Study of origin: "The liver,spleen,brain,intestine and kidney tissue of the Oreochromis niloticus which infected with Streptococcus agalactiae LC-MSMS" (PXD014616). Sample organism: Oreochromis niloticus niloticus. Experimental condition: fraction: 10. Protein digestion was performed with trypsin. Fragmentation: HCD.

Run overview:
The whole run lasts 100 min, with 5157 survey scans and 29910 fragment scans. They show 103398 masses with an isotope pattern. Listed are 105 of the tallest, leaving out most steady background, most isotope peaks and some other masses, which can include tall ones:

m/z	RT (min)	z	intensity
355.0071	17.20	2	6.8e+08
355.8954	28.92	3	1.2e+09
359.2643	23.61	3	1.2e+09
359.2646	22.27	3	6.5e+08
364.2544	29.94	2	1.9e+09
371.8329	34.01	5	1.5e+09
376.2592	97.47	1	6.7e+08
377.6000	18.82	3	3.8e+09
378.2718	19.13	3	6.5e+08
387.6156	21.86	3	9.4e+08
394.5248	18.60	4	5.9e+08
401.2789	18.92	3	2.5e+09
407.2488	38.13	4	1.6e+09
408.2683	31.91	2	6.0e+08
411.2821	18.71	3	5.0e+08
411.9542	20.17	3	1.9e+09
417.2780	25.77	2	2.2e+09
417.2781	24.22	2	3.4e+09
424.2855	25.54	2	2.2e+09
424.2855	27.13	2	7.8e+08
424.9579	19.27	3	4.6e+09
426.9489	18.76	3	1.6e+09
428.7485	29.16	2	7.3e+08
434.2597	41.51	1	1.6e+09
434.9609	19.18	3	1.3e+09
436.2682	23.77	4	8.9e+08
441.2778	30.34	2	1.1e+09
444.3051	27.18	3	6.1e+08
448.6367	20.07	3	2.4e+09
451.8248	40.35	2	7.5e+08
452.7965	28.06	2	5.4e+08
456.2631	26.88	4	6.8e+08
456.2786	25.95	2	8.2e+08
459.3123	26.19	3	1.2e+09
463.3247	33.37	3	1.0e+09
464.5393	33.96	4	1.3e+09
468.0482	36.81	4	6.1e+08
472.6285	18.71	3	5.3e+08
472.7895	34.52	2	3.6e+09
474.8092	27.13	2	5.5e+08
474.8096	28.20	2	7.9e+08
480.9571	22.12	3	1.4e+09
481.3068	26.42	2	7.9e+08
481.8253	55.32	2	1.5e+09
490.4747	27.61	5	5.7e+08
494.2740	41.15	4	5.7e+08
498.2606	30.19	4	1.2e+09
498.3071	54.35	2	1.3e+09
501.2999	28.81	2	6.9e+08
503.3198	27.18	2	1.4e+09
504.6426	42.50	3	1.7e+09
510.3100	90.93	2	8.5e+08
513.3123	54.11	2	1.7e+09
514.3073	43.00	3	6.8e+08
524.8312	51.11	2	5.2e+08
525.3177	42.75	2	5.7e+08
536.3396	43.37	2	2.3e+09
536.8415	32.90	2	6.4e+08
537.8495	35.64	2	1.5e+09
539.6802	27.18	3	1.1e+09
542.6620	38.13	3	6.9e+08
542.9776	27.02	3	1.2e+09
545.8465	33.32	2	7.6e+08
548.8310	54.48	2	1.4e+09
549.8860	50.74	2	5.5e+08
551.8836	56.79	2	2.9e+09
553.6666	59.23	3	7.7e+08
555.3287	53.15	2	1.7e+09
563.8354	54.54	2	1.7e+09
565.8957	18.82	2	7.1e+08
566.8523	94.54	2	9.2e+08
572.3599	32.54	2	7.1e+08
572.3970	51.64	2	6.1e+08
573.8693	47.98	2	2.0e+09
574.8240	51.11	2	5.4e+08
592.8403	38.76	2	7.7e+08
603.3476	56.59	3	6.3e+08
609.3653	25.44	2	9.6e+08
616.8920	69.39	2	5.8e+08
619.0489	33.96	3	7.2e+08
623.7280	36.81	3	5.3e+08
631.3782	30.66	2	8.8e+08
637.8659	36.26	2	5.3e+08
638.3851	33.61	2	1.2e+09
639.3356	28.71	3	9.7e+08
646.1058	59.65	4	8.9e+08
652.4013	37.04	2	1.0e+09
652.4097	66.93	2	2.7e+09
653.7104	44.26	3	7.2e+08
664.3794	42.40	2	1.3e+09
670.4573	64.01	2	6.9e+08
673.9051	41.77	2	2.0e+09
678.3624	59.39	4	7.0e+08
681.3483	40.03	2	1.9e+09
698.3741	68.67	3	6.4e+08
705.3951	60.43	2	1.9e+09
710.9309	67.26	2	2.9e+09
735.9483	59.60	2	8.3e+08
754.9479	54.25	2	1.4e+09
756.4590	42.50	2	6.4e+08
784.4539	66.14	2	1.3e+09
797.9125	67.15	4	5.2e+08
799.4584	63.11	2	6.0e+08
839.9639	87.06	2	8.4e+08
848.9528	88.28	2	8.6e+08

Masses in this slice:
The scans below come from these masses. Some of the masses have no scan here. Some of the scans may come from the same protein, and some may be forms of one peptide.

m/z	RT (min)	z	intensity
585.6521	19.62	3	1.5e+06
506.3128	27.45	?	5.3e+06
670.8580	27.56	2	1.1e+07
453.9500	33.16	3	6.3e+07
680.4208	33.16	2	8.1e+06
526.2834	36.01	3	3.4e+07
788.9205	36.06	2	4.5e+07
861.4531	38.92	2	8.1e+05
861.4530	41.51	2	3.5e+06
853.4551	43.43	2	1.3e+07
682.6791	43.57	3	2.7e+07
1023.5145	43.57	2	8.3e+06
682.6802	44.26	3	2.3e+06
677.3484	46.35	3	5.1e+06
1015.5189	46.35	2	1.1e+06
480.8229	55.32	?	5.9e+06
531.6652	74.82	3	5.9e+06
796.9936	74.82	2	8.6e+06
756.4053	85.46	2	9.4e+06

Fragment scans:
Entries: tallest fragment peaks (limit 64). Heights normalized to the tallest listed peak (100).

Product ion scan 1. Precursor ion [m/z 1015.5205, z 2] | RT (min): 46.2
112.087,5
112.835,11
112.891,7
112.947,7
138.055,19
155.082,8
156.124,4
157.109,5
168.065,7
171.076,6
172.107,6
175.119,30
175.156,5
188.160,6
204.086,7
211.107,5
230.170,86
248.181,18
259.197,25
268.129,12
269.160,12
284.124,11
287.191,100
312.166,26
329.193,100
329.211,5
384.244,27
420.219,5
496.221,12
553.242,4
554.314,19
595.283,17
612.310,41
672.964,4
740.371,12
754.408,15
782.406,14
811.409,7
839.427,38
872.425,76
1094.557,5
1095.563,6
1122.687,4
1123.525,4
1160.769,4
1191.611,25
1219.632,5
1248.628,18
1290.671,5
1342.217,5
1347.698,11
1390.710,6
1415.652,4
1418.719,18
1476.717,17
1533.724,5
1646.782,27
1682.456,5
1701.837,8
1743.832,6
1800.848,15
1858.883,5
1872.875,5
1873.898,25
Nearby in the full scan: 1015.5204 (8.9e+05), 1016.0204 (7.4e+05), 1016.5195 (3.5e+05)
Assignment: (tmt)-GPP(ox)GPMGPP(ox)GLAGAPGEPGR
Confidence: 0.75
Protein: Collagen type I alpha 1 (COL1A1, G9M6I5), if the peptide is right
Identified fragments:
ion	m/z
b1	287.19
y3	329.19
intact tag	230.17
y19++	872.43
y6	612.31
b7	839.43
y1	175.12
y18	1646.78
b2	384.24
y3-NH3	312.17
y13	1191.61
a1	259.20
b4	554.31
y14	1248.63
b14	1418.72
y6-NH3	595.28
y16	1476.72
a6	754.41
b6	782.41
PP(ox)GPM internal	496.22
y8	740.37
PP(ox)G internal	268.13
b13	1347.70
PGE internal	284.12
b17	1701.84
GP internal	155.08
y9	811.41
y12 M+1	1095.56
y19	1743.83
P(ox)G internal	171.08
y1-H2O	157.11
y12	1094.56
b12	1290.67
PP(ox) internal	211.11
b11	1219.63
Imm-R-NH3	112.09
PP(ox)GPMG internal	553.24

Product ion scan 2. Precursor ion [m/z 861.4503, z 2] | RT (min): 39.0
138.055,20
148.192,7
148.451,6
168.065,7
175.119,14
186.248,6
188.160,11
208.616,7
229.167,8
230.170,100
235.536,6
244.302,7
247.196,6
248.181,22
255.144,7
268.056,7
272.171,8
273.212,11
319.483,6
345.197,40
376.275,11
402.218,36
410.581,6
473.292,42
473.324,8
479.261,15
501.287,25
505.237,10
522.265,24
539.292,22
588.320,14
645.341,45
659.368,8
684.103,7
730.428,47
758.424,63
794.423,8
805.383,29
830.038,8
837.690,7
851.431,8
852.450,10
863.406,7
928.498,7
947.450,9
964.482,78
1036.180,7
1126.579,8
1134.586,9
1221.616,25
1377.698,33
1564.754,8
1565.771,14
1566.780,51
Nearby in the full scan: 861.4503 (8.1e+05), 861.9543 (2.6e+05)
Assignment: (tmt)-DGVSGLP(ox)GPTGPP(ox)GPR
Confidence: 0.70
Protein: Collagen type I alpha 1 (COL1A1, G9M6I5), if the peptide is right
Identified fragments:
ion	m/z
intact tag	230.17
y10	964.48
b6	758.42
a6	730.43
b5	645.34
a3	473.29
b1	345.20
b2	402.22
y15	1377.70
b3	501.29
y13	1221.62
y5-NH3	522.27
y5	539.29
y1	175.12
b4	588.32
prec-H2O++	852.45
y12	1134.59
y10-NH3	947.45
y9	851.43
y2	272.17
b10	1126.58
y8	794.42
b8	928.50
y2-NH3	255.14

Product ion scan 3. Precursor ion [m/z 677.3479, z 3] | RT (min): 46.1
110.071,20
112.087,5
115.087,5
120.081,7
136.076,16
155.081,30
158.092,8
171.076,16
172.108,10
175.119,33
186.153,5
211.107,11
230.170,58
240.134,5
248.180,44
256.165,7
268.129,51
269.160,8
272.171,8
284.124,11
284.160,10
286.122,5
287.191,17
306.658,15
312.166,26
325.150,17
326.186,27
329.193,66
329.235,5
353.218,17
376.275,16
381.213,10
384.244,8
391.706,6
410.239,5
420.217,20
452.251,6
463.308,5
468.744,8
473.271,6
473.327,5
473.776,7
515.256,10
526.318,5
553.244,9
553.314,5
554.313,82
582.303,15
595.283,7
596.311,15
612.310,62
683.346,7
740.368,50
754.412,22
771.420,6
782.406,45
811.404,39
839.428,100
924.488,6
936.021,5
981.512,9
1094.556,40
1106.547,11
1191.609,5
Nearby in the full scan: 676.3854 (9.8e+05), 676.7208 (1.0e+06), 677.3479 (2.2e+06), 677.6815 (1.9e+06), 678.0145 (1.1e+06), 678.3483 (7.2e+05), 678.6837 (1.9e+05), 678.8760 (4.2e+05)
Assignment: (tmt)-GPP(ox)GPMGPP(ox)GLAGAPGEPGR
Confidence: 0.70
Protein: Collagen type I alpha 1 (COL1A1, G9M6I5), if the peptide is right
Identified fragments:
ion	m/z
b7	839.43
b4	554.31
y3	329.19
y6	612.31
intact tag	230.17
PP(ox)G internal	268.13
y8	740.37
b6	782.41
y12	1094.56
y9	811.40
y1	175.12
GP internal	155.08
y3-NH3	312.17
a6	754.41
GPP(ox)G internal	325.15
b1	287.19
P(ox)G internal	171.08
y13++	596.31
y6++	306.66
PP(ox) internal	211.11
PGE internal	284.12
b10	1106.55
PP(ox)GL internal	381.21
P(ox)GL internal	284.16
y5	515.26
PP(ox)GPMG internal	553.24
y11	981.51
b2	384.24
y1-NH3	158.09
y7	683.35
y6-NH3	595.28
y10	924.49
PP(ox)GLA internal	452.25
Imm-R-NH3	112.09
y13	1191.61
GPM internal	286.12
a4	526.32

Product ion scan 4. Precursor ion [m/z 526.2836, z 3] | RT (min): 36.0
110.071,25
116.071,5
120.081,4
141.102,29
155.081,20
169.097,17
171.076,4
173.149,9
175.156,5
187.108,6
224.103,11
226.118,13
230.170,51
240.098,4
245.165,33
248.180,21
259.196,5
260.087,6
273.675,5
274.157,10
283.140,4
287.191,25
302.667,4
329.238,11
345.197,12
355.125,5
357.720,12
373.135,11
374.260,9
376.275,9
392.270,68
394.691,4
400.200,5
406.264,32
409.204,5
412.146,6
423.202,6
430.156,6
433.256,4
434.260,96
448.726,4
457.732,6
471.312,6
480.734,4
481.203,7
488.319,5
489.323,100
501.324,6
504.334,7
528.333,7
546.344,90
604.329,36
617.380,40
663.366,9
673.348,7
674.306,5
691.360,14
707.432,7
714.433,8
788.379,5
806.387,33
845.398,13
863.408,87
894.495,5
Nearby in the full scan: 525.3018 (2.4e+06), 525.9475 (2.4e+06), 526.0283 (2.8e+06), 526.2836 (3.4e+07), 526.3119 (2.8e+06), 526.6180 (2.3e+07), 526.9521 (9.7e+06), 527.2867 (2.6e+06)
Assignment: (tmt)-GFP(ox)GSDGPAGP(ox)K(tmt)
Confidence: 0.75
Protein: Collagen type I alpha 1 (COL1A1, G9M6I5), if the peptide is right
Identified fragments:
ion	m/z
y2	489.32
b2	434.26
y3	546.34
b7	863.41
intact tag	230.17
y4	617.38
b4	604.33
y2++	245.17
b6	806.39
a2	406.26
PA-CO internal	141.10
b1	287.19
GP internal	155.08
PA internal	169.10
b5	691.36
b7-H2O	845.40
GPA internal	226.12
y5++	357.72
P(ox)GSD internal	373.14
y1	376.28
a5	663.37
y5	714.43
y3-H2O	528.33
b5-H2O	673.35
P(ox)GSDG internal	430.16
GSD internal	260.09
y2-H2O	471.31
y3++	273.68
a1	259.20
b6-H2O	788.38
Imm-F	120.08
GPAG internal	283.14
P(ox)G internal	171.08

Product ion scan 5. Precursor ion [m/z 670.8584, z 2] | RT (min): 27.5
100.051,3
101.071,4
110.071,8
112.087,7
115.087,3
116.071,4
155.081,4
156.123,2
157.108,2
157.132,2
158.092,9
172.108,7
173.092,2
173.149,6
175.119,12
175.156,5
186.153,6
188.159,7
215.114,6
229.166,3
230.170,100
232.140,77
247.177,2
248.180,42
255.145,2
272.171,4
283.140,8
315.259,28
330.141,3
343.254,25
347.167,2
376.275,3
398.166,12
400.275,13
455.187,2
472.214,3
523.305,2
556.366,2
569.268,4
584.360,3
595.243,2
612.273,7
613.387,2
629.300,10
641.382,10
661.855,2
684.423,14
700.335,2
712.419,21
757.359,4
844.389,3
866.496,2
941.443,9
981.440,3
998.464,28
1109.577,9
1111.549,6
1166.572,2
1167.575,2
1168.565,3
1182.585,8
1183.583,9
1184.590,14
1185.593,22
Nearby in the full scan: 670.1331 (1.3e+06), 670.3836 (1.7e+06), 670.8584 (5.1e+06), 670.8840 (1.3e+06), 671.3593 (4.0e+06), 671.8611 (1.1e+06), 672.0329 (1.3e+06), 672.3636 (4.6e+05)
Assignment: (tmt)-IGPSGAPGQDGR
Confidence: 0.99
Protein: Collagen type I alpha 1 (COL1A1, G9M6I5)
Identified fragments:
ion	m/z
intact tag	230.17
y2	232.14
y11	998.46
a1	315.26
b1	343.25
b6	712.42
a6	684.42
b2	400.28
y1	175.12
PGQD internal	398.17
b5	641.38
y6	629.30
y10	941.44
b10	1109.58
y1-NH3	158.09
PGQ internal	283.14
y6-NH3	612.27
Imm-R-NH3	112.09
y2-NH3	215.11
GP internal	155.08
Imm-Q	101.07
y8	757.36
b4	584.36
y3-NH3	330.14
y9	844.39
y11-NH3	981.44
prec-H2O++	661.86
y3	347.17
y7	700.34
PGQDG internal	455.19
b8	866.50
y1-H2O	157.11
a4	556.37
a5	613.39

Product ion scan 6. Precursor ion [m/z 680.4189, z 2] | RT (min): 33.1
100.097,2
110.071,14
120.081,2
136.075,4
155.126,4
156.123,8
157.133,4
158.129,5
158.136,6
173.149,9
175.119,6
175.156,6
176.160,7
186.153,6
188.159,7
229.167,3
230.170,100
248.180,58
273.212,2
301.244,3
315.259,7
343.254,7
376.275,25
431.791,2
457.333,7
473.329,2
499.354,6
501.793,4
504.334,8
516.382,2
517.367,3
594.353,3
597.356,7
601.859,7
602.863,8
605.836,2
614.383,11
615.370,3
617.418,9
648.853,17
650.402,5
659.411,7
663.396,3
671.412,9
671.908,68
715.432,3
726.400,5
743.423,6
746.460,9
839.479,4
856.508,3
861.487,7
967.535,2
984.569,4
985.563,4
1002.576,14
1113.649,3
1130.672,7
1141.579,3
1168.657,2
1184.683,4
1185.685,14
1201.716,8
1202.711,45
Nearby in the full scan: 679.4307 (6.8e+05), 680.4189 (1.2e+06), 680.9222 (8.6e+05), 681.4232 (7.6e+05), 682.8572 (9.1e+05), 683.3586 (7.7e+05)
Assignment: (tmt)-IRDEIQK(tmt)
Confidence: 0.95
Protein: Bactericidal permeability-increasing protein (bpifcl, A0A669FBP4)
Identified fragments:
ion	m/z
intact tag	230.17
prec-NH3++	671.91
y1	376.28
b3	614.38
y4	746.46
y3	617.42
prec-H2O++	671.41
y2	504.33
b1	343.25
y5	861.49
b3-NH3	597.36
a1	315.26
b4	743.42
b2	499.35
b4-NH3	726.40
b6	984.57
b5-NH3	839.48
a4	715.43
b5	856.51
b6-NH3	967.54

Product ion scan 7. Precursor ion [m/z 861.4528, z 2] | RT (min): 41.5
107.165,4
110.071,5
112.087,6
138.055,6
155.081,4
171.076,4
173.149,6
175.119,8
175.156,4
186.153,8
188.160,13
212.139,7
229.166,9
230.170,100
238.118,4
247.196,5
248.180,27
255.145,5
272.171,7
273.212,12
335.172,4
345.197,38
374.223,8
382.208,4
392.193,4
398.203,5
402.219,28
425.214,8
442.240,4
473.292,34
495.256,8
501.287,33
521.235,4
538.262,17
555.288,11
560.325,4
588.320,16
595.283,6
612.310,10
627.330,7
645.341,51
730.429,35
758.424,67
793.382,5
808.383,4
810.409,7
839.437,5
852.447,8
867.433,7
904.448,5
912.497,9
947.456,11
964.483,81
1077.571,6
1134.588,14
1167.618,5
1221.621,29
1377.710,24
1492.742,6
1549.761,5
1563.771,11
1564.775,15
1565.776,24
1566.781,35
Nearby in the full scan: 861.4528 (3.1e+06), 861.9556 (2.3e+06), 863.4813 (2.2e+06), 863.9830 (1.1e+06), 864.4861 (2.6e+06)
Assignment: (tmt)-DGVSGLPGPTGP(ox)P(ox)GPR
Confidence: 0.75
Protein: Collagen type I alpha 1 (COL1A1, G9M6I5), if the peptide is right
Identified fragments:
ion	m/z
intact tag	230.17
y10	964.48
b6	758.42
b5	645.34
b1	345.20
a6	730.43
a3	473.29
b3	501.29
y13	1221.62
b2	402.22
y15	1377.71
y5-NH3	538.26
b4	588.32
y12	1134.59
y10-NH3	947.46
y5	555.29
y6	612.31
b8	912.50
prec-H2O++	852.45
y1	175.12
a2	374.22
y4-NH3	425.21
y2	272.17
y8	810.41
b5-H2O	627.33
y9	867.43
Imm-R-NH3	112.09
y6-NH3	595.28
y11	1077.57
y2-NH3	255.15
y8-NH3	793.38
b11	1167.62
PG internal	155.08
GP(ox) internal	171.08
y4	442.24
a4	560.33

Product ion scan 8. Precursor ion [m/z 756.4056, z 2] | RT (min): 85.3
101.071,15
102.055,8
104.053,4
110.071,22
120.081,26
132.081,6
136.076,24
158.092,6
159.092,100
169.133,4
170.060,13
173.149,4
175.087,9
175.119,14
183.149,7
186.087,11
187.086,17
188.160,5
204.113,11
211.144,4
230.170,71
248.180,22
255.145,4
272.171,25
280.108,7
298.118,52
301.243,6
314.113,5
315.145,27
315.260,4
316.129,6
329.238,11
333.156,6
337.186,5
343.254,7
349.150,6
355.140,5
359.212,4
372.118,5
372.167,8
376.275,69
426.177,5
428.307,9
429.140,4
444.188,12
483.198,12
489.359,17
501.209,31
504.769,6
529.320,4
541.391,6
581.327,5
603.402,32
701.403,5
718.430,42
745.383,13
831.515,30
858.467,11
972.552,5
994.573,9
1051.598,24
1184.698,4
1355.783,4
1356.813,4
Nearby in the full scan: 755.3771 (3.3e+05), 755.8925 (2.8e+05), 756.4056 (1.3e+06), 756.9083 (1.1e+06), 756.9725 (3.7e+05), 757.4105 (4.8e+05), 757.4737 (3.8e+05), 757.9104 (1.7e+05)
Assignment: unassigned

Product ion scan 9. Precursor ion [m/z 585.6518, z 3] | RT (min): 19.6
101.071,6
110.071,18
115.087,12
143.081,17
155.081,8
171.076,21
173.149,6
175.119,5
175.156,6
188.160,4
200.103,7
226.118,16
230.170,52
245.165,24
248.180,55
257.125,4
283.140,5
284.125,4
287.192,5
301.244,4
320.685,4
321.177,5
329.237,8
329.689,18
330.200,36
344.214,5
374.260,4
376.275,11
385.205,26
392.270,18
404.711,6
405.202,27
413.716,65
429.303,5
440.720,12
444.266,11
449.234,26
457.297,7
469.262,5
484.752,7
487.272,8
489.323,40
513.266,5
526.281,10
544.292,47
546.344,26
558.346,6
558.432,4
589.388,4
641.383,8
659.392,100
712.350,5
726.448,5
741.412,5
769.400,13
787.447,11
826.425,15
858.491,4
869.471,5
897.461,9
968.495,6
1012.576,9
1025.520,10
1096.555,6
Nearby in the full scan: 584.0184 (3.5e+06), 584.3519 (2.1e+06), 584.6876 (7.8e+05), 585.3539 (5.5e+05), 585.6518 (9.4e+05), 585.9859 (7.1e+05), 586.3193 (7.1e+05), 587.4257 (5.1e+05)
Assignment: (tmt)-GP(ox)SGPQGAAGAP(ox)GP(ox)K(tmt)
Confidence: 0.75
Protein: Collagen type I alpha 1 (COL1A1, G9M6I5), if the peptide is right
Identified fragments:
ion	m/z
y4	659.39
intact tag	230.17
b4	544.29
y2	489.32
y4++	330.20
y3	546.34
y2++	245.17
P(ox)G internal	171.08
AA internal	143.08
PQ internal	226.12
b7	826.43
b6	769.40
AA-CO internal	115.09
y6	787.45
y1	376.28
b4-H2O	526.28
b10	1025.52
b8	897.46
b3	487.27
y4-H2O	641.38
GP internal	155.08
GAA internal	200.10
Imm-Q	101.07
b11	1096.56
b9	968.50
b3-H2O	469.26
b1	287.19
a8	869.47
a6	741.41
GPQ internal	283.14
QGA internal	257.13
y7	858.49
P(ox)GP(ox) internal	284.13

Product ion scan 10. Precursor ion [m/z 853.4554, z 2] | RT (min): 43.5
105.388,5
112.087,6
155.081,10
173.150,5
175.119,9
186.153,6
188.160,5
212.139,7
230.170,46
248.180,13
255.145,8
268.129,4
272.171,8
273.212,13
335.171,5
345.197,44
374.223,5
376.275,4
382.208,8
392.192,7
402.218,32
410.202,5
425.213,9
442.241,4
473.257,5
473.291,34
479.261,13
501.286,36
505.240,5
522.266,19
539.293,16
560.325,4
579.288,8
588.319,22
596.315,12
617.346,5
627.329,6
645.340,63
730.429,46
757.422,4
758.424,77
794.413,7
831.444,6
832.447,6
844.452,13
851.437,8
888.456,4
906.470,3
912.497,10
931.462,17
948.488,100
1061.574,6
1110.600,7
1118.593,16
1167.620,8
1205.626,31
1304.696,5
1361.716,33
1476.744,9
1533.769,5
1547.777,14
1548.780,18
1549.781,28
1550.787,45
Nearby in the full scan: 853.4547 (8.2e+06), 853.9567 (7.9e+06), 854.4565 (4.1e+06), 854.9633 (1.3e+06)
Assignment: (tmt)-DGVSGLPGPTGPP(ox)GPR
Confidence: 0.75
Protein: Collagen type I alpha 1 (COL1A1, G9M6I5), if the peptide is right
Identified fragments:
ion	m/z
y10	948.49
b6	758.42
b5	645.34
intact tag	230.17
a6	730.43
b1	345.20
b3	501.29
a3	473.29
y15	1361.72
b2	402.22
y13	1205.63
b4	588.32
y5-NH3	522.27
y10-NH3	931.46
y12	1118.59
y5	539.29
prec-H2O++	844.45
y6	596.32
PG internal	155.08
b8	912.50
y1	175.12
y4-NH3	425.21
b11	1167.62
y2	272.17
y6-NH3	579.29
y2-NH3	255.15
y9	851.44
y8	794.41
b10	1110.60
b5-H2O	627.33
Imm-R-NH3	112.09
y11	1061.57
a2	374.22
a5	617.35
y14	1304.70
PGPTG internal	410.20
GPP(ox) internal	268.13
a4	560.33
y4	442.24

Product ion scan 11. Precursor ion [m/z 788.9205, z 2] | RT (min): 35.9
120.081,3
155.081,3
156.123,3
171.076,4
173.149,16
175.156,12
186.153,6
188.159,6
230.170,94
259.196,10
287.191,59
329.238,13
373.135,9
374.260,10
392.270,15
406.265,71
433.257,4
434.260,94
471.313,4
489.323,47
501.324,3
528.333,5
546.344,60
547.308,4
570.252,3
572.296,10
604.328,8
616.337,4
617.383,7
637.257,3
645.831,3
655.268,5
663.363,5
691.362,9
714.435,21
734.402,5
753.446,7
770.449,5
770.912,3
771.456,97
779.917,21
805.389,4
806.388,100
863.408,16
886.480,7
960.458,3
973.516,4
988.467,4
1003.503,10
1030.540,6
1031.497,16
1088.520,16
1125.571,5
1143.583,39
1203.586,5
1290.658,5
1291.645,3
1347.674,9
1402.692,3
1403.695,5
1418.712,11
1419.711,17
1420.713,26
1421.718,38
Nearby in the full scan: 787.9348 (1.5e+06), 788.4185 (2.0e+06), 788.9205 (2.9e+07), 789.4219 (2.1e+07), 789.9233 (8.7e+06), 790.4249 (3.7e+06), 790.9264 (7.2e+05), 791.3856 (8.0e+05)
Assignment: (tmt)-GFP(ox)GSDGPAGP(ox)K(tmt)
Confidence: 0.90
Protein: Collagen type I alpha 1 (COL1A1, G9M6I5)
Identified fragments:
ion	m/z
b6	806.39
y6	771.46
intact tag	230.17
b2	434.26
a2	406.27
y3	546.34
b1	287.19
y2	489.32
y10	1143.58
y5	714.44
prec-H2O++	779.92
b10	1088.52
b9	1031.50
b7	863.41
y10++	572.30
a1	259.20
a9	1003.50
b5	691.36
P(ox)GSD internal	373.14
b4	604.33
y7	886.48
y4	617.38
y9	1030.54
a5	663.36
y10-H2O	1125.57
y3-H2O	528.33
y11	1290.66
y8	973.52
b3	547.31
y2-H2O	471.31
P(ox)G internal	171.08
b8	960.46
y11++	645.83
GP internal	155.08
Imm-F	120.08

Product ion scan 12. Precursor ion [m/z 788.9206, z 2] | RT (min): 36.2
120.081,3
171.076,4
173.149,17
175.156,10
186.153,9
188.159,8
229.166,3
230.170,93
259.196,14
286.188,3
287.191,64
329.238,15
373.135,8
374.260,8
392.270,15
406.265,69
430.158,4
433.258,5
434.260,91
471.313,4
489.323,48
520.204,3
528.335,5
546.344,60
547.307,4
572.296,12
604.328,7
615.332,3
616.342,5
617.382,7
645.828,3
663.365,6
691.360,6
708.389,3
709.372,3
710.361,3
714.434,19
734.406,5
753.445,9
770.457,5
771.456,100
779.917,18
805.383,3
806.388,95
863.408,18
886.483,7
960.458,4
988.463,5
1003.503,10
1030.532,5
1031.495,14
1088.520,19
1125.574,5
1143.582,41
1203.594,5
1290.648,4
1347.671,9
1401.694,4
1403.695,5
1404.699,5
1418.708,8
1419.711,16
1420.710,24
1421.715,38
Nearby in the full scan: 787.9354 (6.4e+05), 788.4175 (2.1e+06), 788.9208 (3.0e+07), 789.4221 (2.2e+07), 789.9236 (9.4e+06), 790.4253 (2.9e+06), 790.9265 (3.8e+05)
Same precursor as scan 11 and at about the same time. Recurring here: that scan's y5, y6, y7, y9, y10, y10++, y11 and y11++.
Assignment: (tmt)-GFP(ox)GSDGPAGP(ox)K(tmt)
Confidence: 0.90
Protein: Collagen type I alpha 1 (COL1A1, G9M6I5)
Identified fragments:
ion	m/z
y6	771.46
b6	806.39
intact tag	230.17
b2	434.26
a2	406.27
b1	287.19
y3	546.34
y2	489.32
y10	1143.58
y5	714.43
b10	1088.52
prec-H2O++	779.92
b7	863.41
a1	259.20
b9	1031.50
y10++	572.30
a9	1003.50
P(ox)GSD internal	373.14
b4	604.33
y7	886.48
y4	617.38
b5	691.36
a5	663.37
y10-H2O	1125.57
y9	1030.53
y3-H2O	528.34
P(ox)GSDG internal	430.16
b3	547.31
y11	1290.65
b8	960.46
P(ox)G internal	171.08
y2-H2O	471.31
Imm-F	120.08
y11++	645.83

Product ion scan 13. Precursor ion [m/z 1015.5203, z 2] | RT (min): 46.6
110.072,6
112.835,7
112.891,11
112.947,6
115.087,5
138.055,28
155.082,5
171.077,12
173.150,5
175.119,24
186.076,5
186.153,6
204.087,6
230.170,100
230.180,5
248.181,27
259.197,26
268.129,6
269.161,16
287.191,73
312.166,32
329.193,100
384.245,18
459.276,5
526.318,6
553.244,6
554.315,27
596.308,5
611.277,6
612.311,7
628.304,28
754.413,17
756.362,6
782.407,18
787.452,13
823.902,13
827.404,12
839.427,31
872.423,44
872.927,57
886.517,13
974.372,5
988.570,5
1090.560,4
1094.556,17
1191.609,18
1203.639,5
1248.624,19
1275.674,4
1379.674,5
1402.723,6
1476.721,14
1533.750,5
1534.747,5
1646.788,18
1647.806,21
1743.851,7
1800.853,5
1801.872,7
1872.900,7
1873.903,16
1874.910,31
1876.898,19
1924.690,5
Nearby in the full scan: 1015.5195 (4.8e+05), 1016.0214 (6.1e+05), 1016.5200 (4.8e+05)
Assignment: (tmt)-GPP(ox)GPMGPPGLAGAP(ox)GEPGR
Confidence: 0.75
Protein: Collagen type I alpha 1 (COL1A1, G9M6I5), if the peptide is right
Identified fragments:
ion	m/z
intact tag	230.17
y3	329.19
b1	287.19
y19++ M+1	872.93
y19++	872.42
y3-NH3	312.17
b7	839.43
y6	628.30
b4	554.32
a1	259.20
y1	175.12
y14	1248.62
b2	384.25
y13	1191.61
b6	782.41
y18	1646.79
y12	1094.56
a6	754.41
y16	1476.72
y18++	823.90
P(ox)G internal	171.08
y9	827.40
y19	1743.85
y6-NH3	611.28
b14	1402.72
PP(ox)GPMG internal	553.24
PP(ox)G internal	268.13
a4	526.32
y8	756.36
y17 M+1	1534.75
GP internal	155.08
y17	1533.75
y13++	596.31
b11	1203.64
y15	1379.67
b10	1090.56

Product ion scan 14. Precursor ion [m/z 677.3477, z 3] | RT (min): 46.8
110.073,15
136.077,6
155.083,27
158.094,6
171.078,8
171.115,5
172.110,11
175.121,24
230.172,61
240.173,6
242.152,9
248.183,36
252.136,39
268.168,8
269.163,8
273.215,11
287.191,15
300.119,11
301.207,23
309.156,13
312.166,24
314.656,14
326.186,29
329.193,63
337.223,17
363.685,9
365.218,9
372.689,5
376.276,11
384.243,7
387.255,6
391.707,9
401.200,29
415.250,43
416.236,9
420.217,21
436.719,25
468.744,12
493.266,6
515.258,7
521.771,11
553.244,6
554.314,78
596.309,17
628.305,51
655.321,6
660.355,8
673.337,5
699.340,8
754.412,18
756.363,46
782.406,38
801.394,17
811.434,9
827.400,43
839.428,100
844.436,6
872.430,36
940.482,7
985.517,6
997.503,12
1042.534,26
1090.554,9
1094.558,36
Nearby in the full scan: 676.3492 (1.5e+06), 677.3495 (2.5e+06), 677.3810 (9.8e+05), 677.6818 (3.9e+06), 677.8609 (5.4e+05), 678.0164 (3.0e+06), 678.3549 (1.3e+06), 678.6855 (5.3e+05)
Assignment: (tmt)-GPP(ox)GPMGPPGLAGAP(ox)GEPGR
Confidence: 0.70
Protein: Collagen type I alpha 1 (COL1A1, G9M6I5), if the peptide is right
Identified fragments:
ion	m/z
b7	839.43
b4	554.31
y3	329.19
intact tag	230.17
y6	628.31
y8	756.36
y9	827.40
GPP internal	252.14
b6	782.41
y12	1094.56
y19++	872.43
GP internal	155.08
y1	175.12
y3-NH3	312.17
a6	754.41
y13++	596.31
b1	287.19
y6++	314.66
GPPG internal	309.16
y11	997.50
P(ox)GE internal	300.12
b10	1090.55
a7	811.43
PPGL internal	365.22
GLA internal	242.15
y7	699.34
P(ox)G internal	171.08
PGL internal	268.17
y5	515.26
b2	384.24
y10	940.48
y1-NH3	158.09
PP(ox)GPMG internal	553.24
GL internal	171.12

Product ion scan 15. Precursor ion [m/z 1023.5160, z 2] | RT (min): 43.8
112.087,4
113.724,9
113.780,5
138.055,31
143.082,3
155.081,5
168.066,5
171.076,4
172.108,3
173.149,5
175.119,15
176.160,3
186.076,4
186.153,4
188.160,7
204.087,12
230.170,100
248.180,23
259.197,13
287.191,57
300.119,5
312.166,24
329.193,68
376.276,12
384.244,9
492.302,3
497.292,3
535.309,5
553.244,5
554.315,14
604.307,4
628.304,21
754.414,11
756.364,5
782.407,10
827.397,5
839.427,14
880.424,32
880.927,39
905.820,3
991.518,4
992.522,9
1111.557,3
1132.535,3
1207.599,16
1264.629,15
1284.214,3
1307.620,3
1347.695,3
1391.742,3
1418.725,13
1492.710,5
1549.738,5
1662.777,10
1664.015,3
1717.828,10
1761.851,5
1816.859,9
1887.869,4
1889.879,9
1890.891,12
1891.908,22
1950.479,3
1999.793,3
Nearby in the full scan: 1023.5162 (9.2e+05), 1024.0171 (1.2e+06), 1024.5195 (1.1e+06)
Assignment: (tmt)-GPP(ox)GPMGPP(ox)GLAGAP(ox)GEPGR
Confidence: 0.70
Protein: Collagen type I alpha 1 (COL1A1, G9M6I5), if the peptide is right
Identified fragments:
ion	m/z
intact tag	230.17
y3	329.19
b1	287.19
y19++ M+1	880.93
y19++	880.42
y3-NH3	312.17
y6	628.30
y13	1207.60
y14	1264.63
y1	175.12
b7	839.43
b4	554.32
b14	1418.73
a1	259.20
a6	754.41
b6	782.41
y18	1662.78
b17	1717.83
b2	384.24
PP(ox)GPMG internal	553.24
GP internal	155.08
y9	827.40
y16	1492.71
y8	756.36
P(ox)GE internal	300.12
y17	1549.74
y13++	604.31
P(ox)G internal	171.08
Imm-R-NH3	112.09
b3	497.29
P(ox)G-CO internal	143.08
b13	1347.70

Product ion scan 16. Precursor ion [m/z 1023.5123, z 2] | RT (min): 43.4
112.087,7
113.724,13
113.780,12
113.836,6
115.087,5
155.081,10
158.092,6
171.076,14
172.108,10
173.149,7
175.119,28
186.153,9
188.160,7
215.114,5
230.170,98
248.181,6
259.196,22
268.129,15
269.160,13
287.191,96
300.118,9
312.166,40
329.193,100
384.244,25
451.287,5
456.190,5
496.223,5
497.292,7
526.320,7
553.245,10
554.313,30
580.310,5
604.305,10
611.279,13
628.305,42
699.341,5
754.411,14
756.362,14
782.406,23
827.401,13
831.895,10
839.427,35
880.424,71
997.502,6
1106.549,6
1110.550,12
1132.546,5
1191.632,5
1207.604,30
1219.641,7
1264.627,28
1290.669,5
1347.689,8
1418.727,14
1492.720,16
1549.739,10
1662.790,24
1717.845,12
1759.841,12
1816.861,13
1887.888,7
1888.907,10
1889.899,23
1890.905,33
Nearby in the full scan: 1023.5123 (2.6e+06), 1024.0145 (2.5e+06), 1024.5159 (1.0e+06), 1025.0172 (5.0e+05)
Assignment: (tmt)-GPP(ox)GPMGPP(ox)GLAGAP(ox)GEPGR
Confidence: 0.75
Protein: Collagen type I alpha 1 (COL1A1, G9M6I5), if the peptide is right
Identified fragments:
ion	m/z
y3	329.19
intact tag	230.17
b1	287.19
y19++	880.42
y6	628.31
y3-NH3	312.17
b7	839.43
b4	554.31
y13	1207.60
y1	175.12
y14	1264.63
b2	384.24
y18	1662.79
b6	782.41
a1	259.20
y16	1492.72
PP(ox)G internal	268.13
y8	756.36
P(ox)G internal	171.08
a6	754.41
b14	1418.73
y6-NH3	611.28
y9	827.40
b17	1717.85
y12	1110.55
y19	1759.84
y18++	831.90
y13++	604.31
PP(ox)GPMG internal	553.25
y17	1549.74
GP internal	155.08
P(ox)GE internal	300.12
b13	1347.69
Imm-R-NH3	112.09
a4	526.32
b11	1219.64
b3	497.29
y1-NH3	158.09
y11	997.50
b10	1106.55
y7	699.34
b12	1290.67
P(ox)GPMG internal	456.19
y2-NH3	215.11
a11	1191.63
PP(ox)GPM internal	496.22

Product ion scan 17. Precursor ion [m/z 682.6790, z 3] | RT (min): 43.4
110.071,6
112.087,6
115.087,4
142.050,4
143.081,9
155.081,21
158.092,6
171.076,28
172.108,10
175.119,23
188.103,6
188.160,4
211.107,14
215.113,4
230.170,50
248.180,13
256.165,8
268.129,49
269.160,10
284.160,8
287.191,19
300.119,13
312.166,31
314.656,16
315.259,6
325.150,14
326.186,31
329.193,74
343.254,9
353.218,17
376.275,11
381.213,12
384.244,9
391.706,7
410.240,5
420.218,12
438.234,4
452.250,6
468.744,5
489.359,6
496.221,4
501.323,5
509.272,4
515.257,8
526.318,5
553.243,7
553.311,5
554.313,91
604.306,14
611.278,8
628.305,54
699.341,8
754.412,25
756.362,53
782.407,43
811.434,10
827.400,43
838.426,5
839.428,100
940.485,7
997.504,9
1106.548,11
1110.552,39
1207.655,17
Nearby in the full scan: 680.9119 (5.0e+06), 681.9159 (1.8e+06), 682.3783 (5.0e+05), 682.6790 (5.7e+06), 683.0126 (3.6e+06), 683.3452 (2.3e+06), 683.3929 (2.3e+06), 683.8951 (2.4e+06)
Assignment: (tmt)-GPP(ox)GPMGPP(ox)GLAGAP(ox)GEPGR
Confidence: 0.75
Protein: Collagen type I alpha 1 (COL1A1, G9M6I5), if the peptide is right
Identified fragments:
ion	m/z
b7	839.43
b4	554.31
y3	329.19
y6	628.31
y8	756.36
intact tag	230.17
PP(ox)G internal	268.13
y9	827.40
b6	782.41
y12	1110.55
y3-NH3	312.17
P(ox)G internal	171.08
a6	754.41
y1	175.12
GP internal	155.08
b1	287.19
y6++	314.66
GPP(ox)G internal	325.15
y13++	604.31
PP(ox) internal	211.11
P(ox)GE internal	300.12
PP(ox)GL internal	381.21
b10	1106.55
a7	811.43
P(ox)G-CO internal	143.08
y11	997.50
b2	384.24
y7	699.34
P(ox)GL internal	284.16
y6-NH3	611.28
y5	515.26
PP(ox)GPMG internal	553.24
y10	940.49
PP(ox)GLA internal	452.25
Imm-R-NH3	112.09
y1-NH3	158.09
a4	526.32
PP(ox)GPM internal	496.22
PP(ox)GLAG internal	509.27
y2-NH3	215.11

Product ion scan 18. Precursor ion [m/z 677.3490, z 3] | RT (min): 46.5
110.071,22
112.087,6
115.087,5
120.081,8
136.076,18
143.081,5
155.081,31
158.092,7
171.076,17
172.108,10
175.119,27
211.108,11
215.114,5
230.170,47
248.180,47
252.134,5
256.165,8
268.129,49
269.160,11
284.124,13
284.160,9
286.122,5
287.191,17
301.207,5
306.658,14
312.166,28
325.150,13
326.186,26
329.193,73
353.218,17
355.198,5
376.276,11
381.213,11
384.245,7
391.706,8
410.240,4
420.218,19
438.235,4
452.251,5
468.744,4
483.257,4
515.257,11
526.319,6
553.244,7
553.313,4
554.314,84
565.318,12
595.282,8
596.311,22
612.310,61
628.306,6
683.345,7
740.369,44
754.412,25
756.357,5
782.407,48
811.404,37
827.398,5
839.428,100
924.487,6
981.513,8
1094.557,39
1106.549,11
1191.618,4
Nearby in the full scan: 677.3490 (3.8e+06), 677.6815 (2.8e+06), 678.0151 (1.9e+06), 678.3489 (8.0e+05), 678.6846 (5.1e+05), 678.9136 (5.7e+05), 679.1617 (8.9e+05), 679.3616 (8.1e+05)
Assignment: (tmt)-GPP(ox)GPMGPP(ox)GLAGAPGEPGR
Confidence: 0.70
Protein: Collagen type I alpha 1 (COL1A1, G9M6I5), if the peptide is right
Identified fragments:
ion	m/z
b7	839.43
b4	554.31
y3	329.19
y6	612.31
PP(ox)G internal	268.13
b6	782.41
intact tag	230.17
y8	740.37
y12	1094.56
y9	811.40
GP internal	155.08
y3-NH3	312.17
y1	175.12
a6	754.41
y13++	596.31
b1	287.19
P(ox)G internal	171.08
y6++	306.66
GPP(ox)G internal	325.15
PGE internal	284.12
b10	1106.55
PP(ox) internal	211.11
PP(ox)GL internal	381.21
y5	515.26
P(ox)GL internal	284.16
y6-NH3	595.28
y11	981.51
y1-NH3	158.09
b2	384.25
y7	683.35
PP(ox)GPMG internal	553.24
Imm-R-NH3	112.09
a4	526.32
y10	924.49
y2-NH3	215.11
GPM internal	286.12
PP(ox)GLA internal	452.25
P(ox)G-CO internal	143.08
P(ox)GLA internal	355.20
y13	1191.62
P(ox)GLAGA internal	483.26

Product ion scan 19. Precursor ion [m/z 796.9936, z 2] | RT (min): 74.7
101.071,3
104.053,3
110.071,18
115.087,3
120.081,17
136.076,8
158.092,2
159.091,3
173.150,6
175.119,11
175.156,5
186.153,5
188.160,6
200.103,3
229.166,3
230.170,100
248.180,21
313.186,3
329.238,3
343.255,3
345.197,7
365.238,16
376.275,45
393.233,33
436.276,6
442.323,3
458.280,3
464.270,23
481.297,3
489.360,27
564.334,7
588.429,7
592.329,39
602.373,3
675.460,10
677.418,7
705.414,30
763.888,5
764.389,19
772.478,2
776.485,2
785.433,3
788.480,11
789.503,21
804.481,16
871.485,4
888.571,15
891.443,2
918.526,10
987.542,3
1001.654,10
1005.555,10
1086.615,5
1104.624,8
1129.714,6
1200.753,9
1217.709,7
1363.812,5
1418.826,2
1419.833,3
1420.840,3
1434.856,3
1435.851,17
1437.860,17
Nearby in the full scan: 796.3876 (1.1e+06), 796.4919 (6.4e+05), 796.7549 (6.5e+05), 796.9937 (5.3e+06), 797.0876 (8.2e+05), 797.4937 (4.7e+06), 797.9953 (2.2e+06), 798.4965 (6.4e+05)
Assignment: (tmt)-YAQLVNSVLK(tmt)
Confidence: 0.99
Protein: Bactericidal permeability-increasing protein (bpifcl, A0A669FBP4)
Identified fragments:
ion	m/z
intact tag	230.17
y1	376.28
b3	592.33
b1	393.23
b4	705.41
y2	489.36
b2	464.27
y5	789.50
b5	804.48
a1	365.24
y6	888.57
prec-NH3++	788.48
y4	675.46
b7	1005.56
y7	1001.65
b6	918.53
y9	1200.75
Imm-Y	136.08
b8	1104.62
a3	564.33
y3	588.43
a4	677.42
b9	1217.71
a2	436.28
y8	1129.71
b8-H2O	1086.62
AQ internal	200.10
b7-H2O	987.54
AQL internal	313.19
Imm-Q	101.07
a5	776.49
y5-NH3	772.48

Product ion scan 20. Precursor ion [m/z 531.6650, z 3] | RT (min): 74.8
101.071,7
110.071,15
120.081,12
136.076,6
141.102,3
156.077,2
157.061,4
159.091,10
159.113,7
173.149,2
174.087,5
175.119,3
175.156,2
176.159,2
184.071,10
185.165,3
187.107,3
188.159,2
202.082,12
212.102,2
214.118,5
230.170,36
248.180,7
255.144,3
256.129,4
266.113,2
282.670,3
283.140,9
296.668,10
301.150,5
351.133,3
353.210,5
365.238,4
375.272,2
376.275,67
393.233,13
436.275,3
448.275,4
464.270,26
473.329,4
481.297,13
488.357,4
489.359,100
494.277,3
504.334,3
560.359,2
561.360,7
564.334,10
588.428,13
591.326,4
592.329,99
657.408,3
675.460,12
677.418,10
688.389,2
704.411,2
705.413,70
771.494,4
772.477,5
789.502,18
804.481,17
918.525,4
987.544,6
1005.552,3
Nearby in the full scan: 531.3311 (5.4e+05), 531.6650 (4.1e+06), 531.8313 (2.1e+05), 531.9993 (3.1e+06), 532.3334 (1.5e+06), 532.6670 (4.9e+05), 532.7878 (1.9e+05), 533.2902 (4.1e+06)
Same neutral mass as scan 19, at another charge and at about the same time. Shared peaks include that scan's b5, b6, b7, y1, y2, y3, y4 and y5.
Assignment: (tmt)-YAQLVNSVLK(tmt)
Confidence: 0.99
Protein: Bactericidal permeability-increasing protein (bpifcl, A0A669FBP4)
Identified fragments:
ion	m/z
y2	489.36
b3	592.33
b4	705.41
y1	376.28
intact tag	230.17
b2	464.27
y5	789.50
b5	804.48
y3	588.43
b1	393.23
y4	675.46
NS internal	202.08
NS-H2O internal	184.07
a3	564.33
a4	677.42
VNS-H2O internal	283.14
SV-CO internal	159.11
Imm-Q	101.07
b7-H2O	987.54
Imm-Y	136.08
VN internal	214.12
NS-CO internal	174.09
y5-NH3	772.48
VNS internal	301.15
y5-H2O	771.49
a1	365.24
b6	918.53
a2	436.28
b7	1005.55
SV internal	187.11
b4-NH3	688.39

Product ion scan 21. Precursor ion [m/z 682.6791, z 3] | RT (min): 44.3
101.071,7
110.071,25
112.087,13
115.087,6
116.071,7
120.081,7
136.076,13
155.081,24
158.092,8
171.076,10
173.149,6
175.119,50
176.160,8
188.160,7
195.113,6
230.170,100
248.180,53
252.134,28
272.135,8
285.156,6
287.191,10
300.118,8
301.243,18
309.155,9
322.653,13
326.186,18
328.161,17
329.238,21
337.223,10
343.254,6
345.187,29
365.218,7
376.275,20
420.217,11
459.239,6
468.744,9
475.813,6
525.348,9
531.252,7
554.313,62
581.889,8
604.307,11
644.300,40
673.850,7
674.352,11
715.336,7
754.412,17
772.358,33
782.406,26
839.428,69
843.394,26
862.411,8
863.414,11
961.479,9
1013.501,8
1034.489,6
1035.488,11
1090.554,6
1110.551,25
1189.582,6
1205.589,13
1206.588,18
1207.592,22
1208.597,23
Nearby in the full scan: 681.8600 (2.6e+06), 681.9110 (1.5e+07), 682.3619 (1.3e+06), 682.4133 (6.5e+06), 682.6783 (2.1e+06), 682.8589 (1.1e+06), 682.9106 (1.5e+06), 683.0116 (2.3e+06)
Assignment: (tmt)-GPP(ox)GPMGPPGLAGAP(ox)GEP(ox)GR
Confidence: 0.70
Protein: Collagen type I alpha 1 (COL1A1, G9M6I5), if the peptide is right
Identified fragments:
ion	m/z
intact tag	230.17
b7	839.43
b4	554.31
y1	175.12
y6	644.30
y8	772.36
y3	345.19
GPP internal	252.13
y9	843.39
b6	782.41
y12	1110.55
GP internal	155.08
y3-NH3	328.16
a6	754.41
Imm-R-NH3	112.09
y6++	322.65
y13++	604.31
b1	287.19
P(ox)G internal	171.08
GPPG internal	309.16
y1-NH3	158.09
P(ox)GE internal	300.12
y11	1013.50
PPGL internal	365.22
y7	715.34
y5	531.25
b10	1090.55
PP internal	195.11

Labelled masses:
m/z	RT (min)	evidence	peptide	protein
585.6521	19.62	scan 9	(tmt)-GP(ox)SGPQGAAGAP(ox)GP(ox)K(tmt) (uncertain)	COL1A1, if the peptide is right
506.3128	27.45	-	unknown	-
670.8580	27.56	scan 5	(tmt)-IGPSGAPGQDGR	COL1A1
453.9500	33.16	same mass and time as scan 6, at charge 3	(tmt)-IRDEIQK(tmt)	bpifcl
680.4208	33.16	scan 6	(tmt)-IRDEIQK(tmt)	bpifcl
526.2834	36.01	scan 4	(tmt)-GFP(ox)GSDGPAGP(ox)K(tmt) (uncertain)	COL1A1, if the peptide is right
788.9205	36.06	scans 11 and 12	(tmt)-GFP(ox)GSDGPAGP(ox)K(tmt)	COL1A1
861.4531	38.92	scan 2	(tmt)-DGVSGLP(ox)GPTGPP(ox)GPR (uncertain)	COL1A1, if the peptide is right
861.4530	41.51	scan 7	(tmt)-DGVSGLPGPTGP(ox)P(ox)GPR (uncertain)	COL1A1, if the peptide is right
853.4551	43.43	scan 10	(tmt)-DGVSGLPGPTGPP(ox)GPR (uncertain)	COL1A1, if the peptide is right
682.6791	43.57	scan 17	(tmt)-GPP(ox)GPMGPP(ox)GLAGAP(ox)GEPGR (uncertain)	COL1A1, if the peptide is right
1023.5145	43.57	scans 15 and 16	(tmt)-GPP(ox)GPMGPP(ox)GLAGAP(ox)GEPGR (uncertain)	COL1A1, if the peptide is right
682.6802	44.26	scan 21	(tmt)-GPP(ox)GPMGPPGLAGAP(ox)GEP(ox)GR (uncertain)	COL1A1, if the peptide is right
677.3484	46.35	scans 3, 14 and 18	(tmt)-GPP(ox)GPMGPP(ox)GLAGAPGEPGR (uncertain)	COL1A1, if the peptide is right
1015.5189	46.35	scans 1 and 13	(tmt)-GPP(ox)GPMGPPGLAGAP(ox)GEPGR (uncertain)	COL1A1, if the peptide is right
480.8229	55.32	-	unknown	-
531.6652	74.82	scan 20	(tmt)-YAQLVNSVLK(tmt)	bpifcl
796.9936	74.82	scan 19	(tmt)-YAQLVNSVLK(tmt)	bpifcl
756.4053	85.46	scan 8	unknown	-

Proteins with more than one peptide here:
- Scans 5, 11 and 12: 2 peptides of Collagen type I alpha 1 (COL1A1, G9M6I5). These scans cover residues 478-489 and 537-548 of its 1447 residues. Scans 1, 2, 3, 4, 7, 9, 10, 13, 14, 15, 16, 17, 18 and 21 may belong here too.
- Scans 6, 19 and 20: 2 peptides of Bactericidal permeability-increasing protein (bpifcl, A0A669FBP4). These scans cover residues 220-226 and 484-493 of its 510 residues.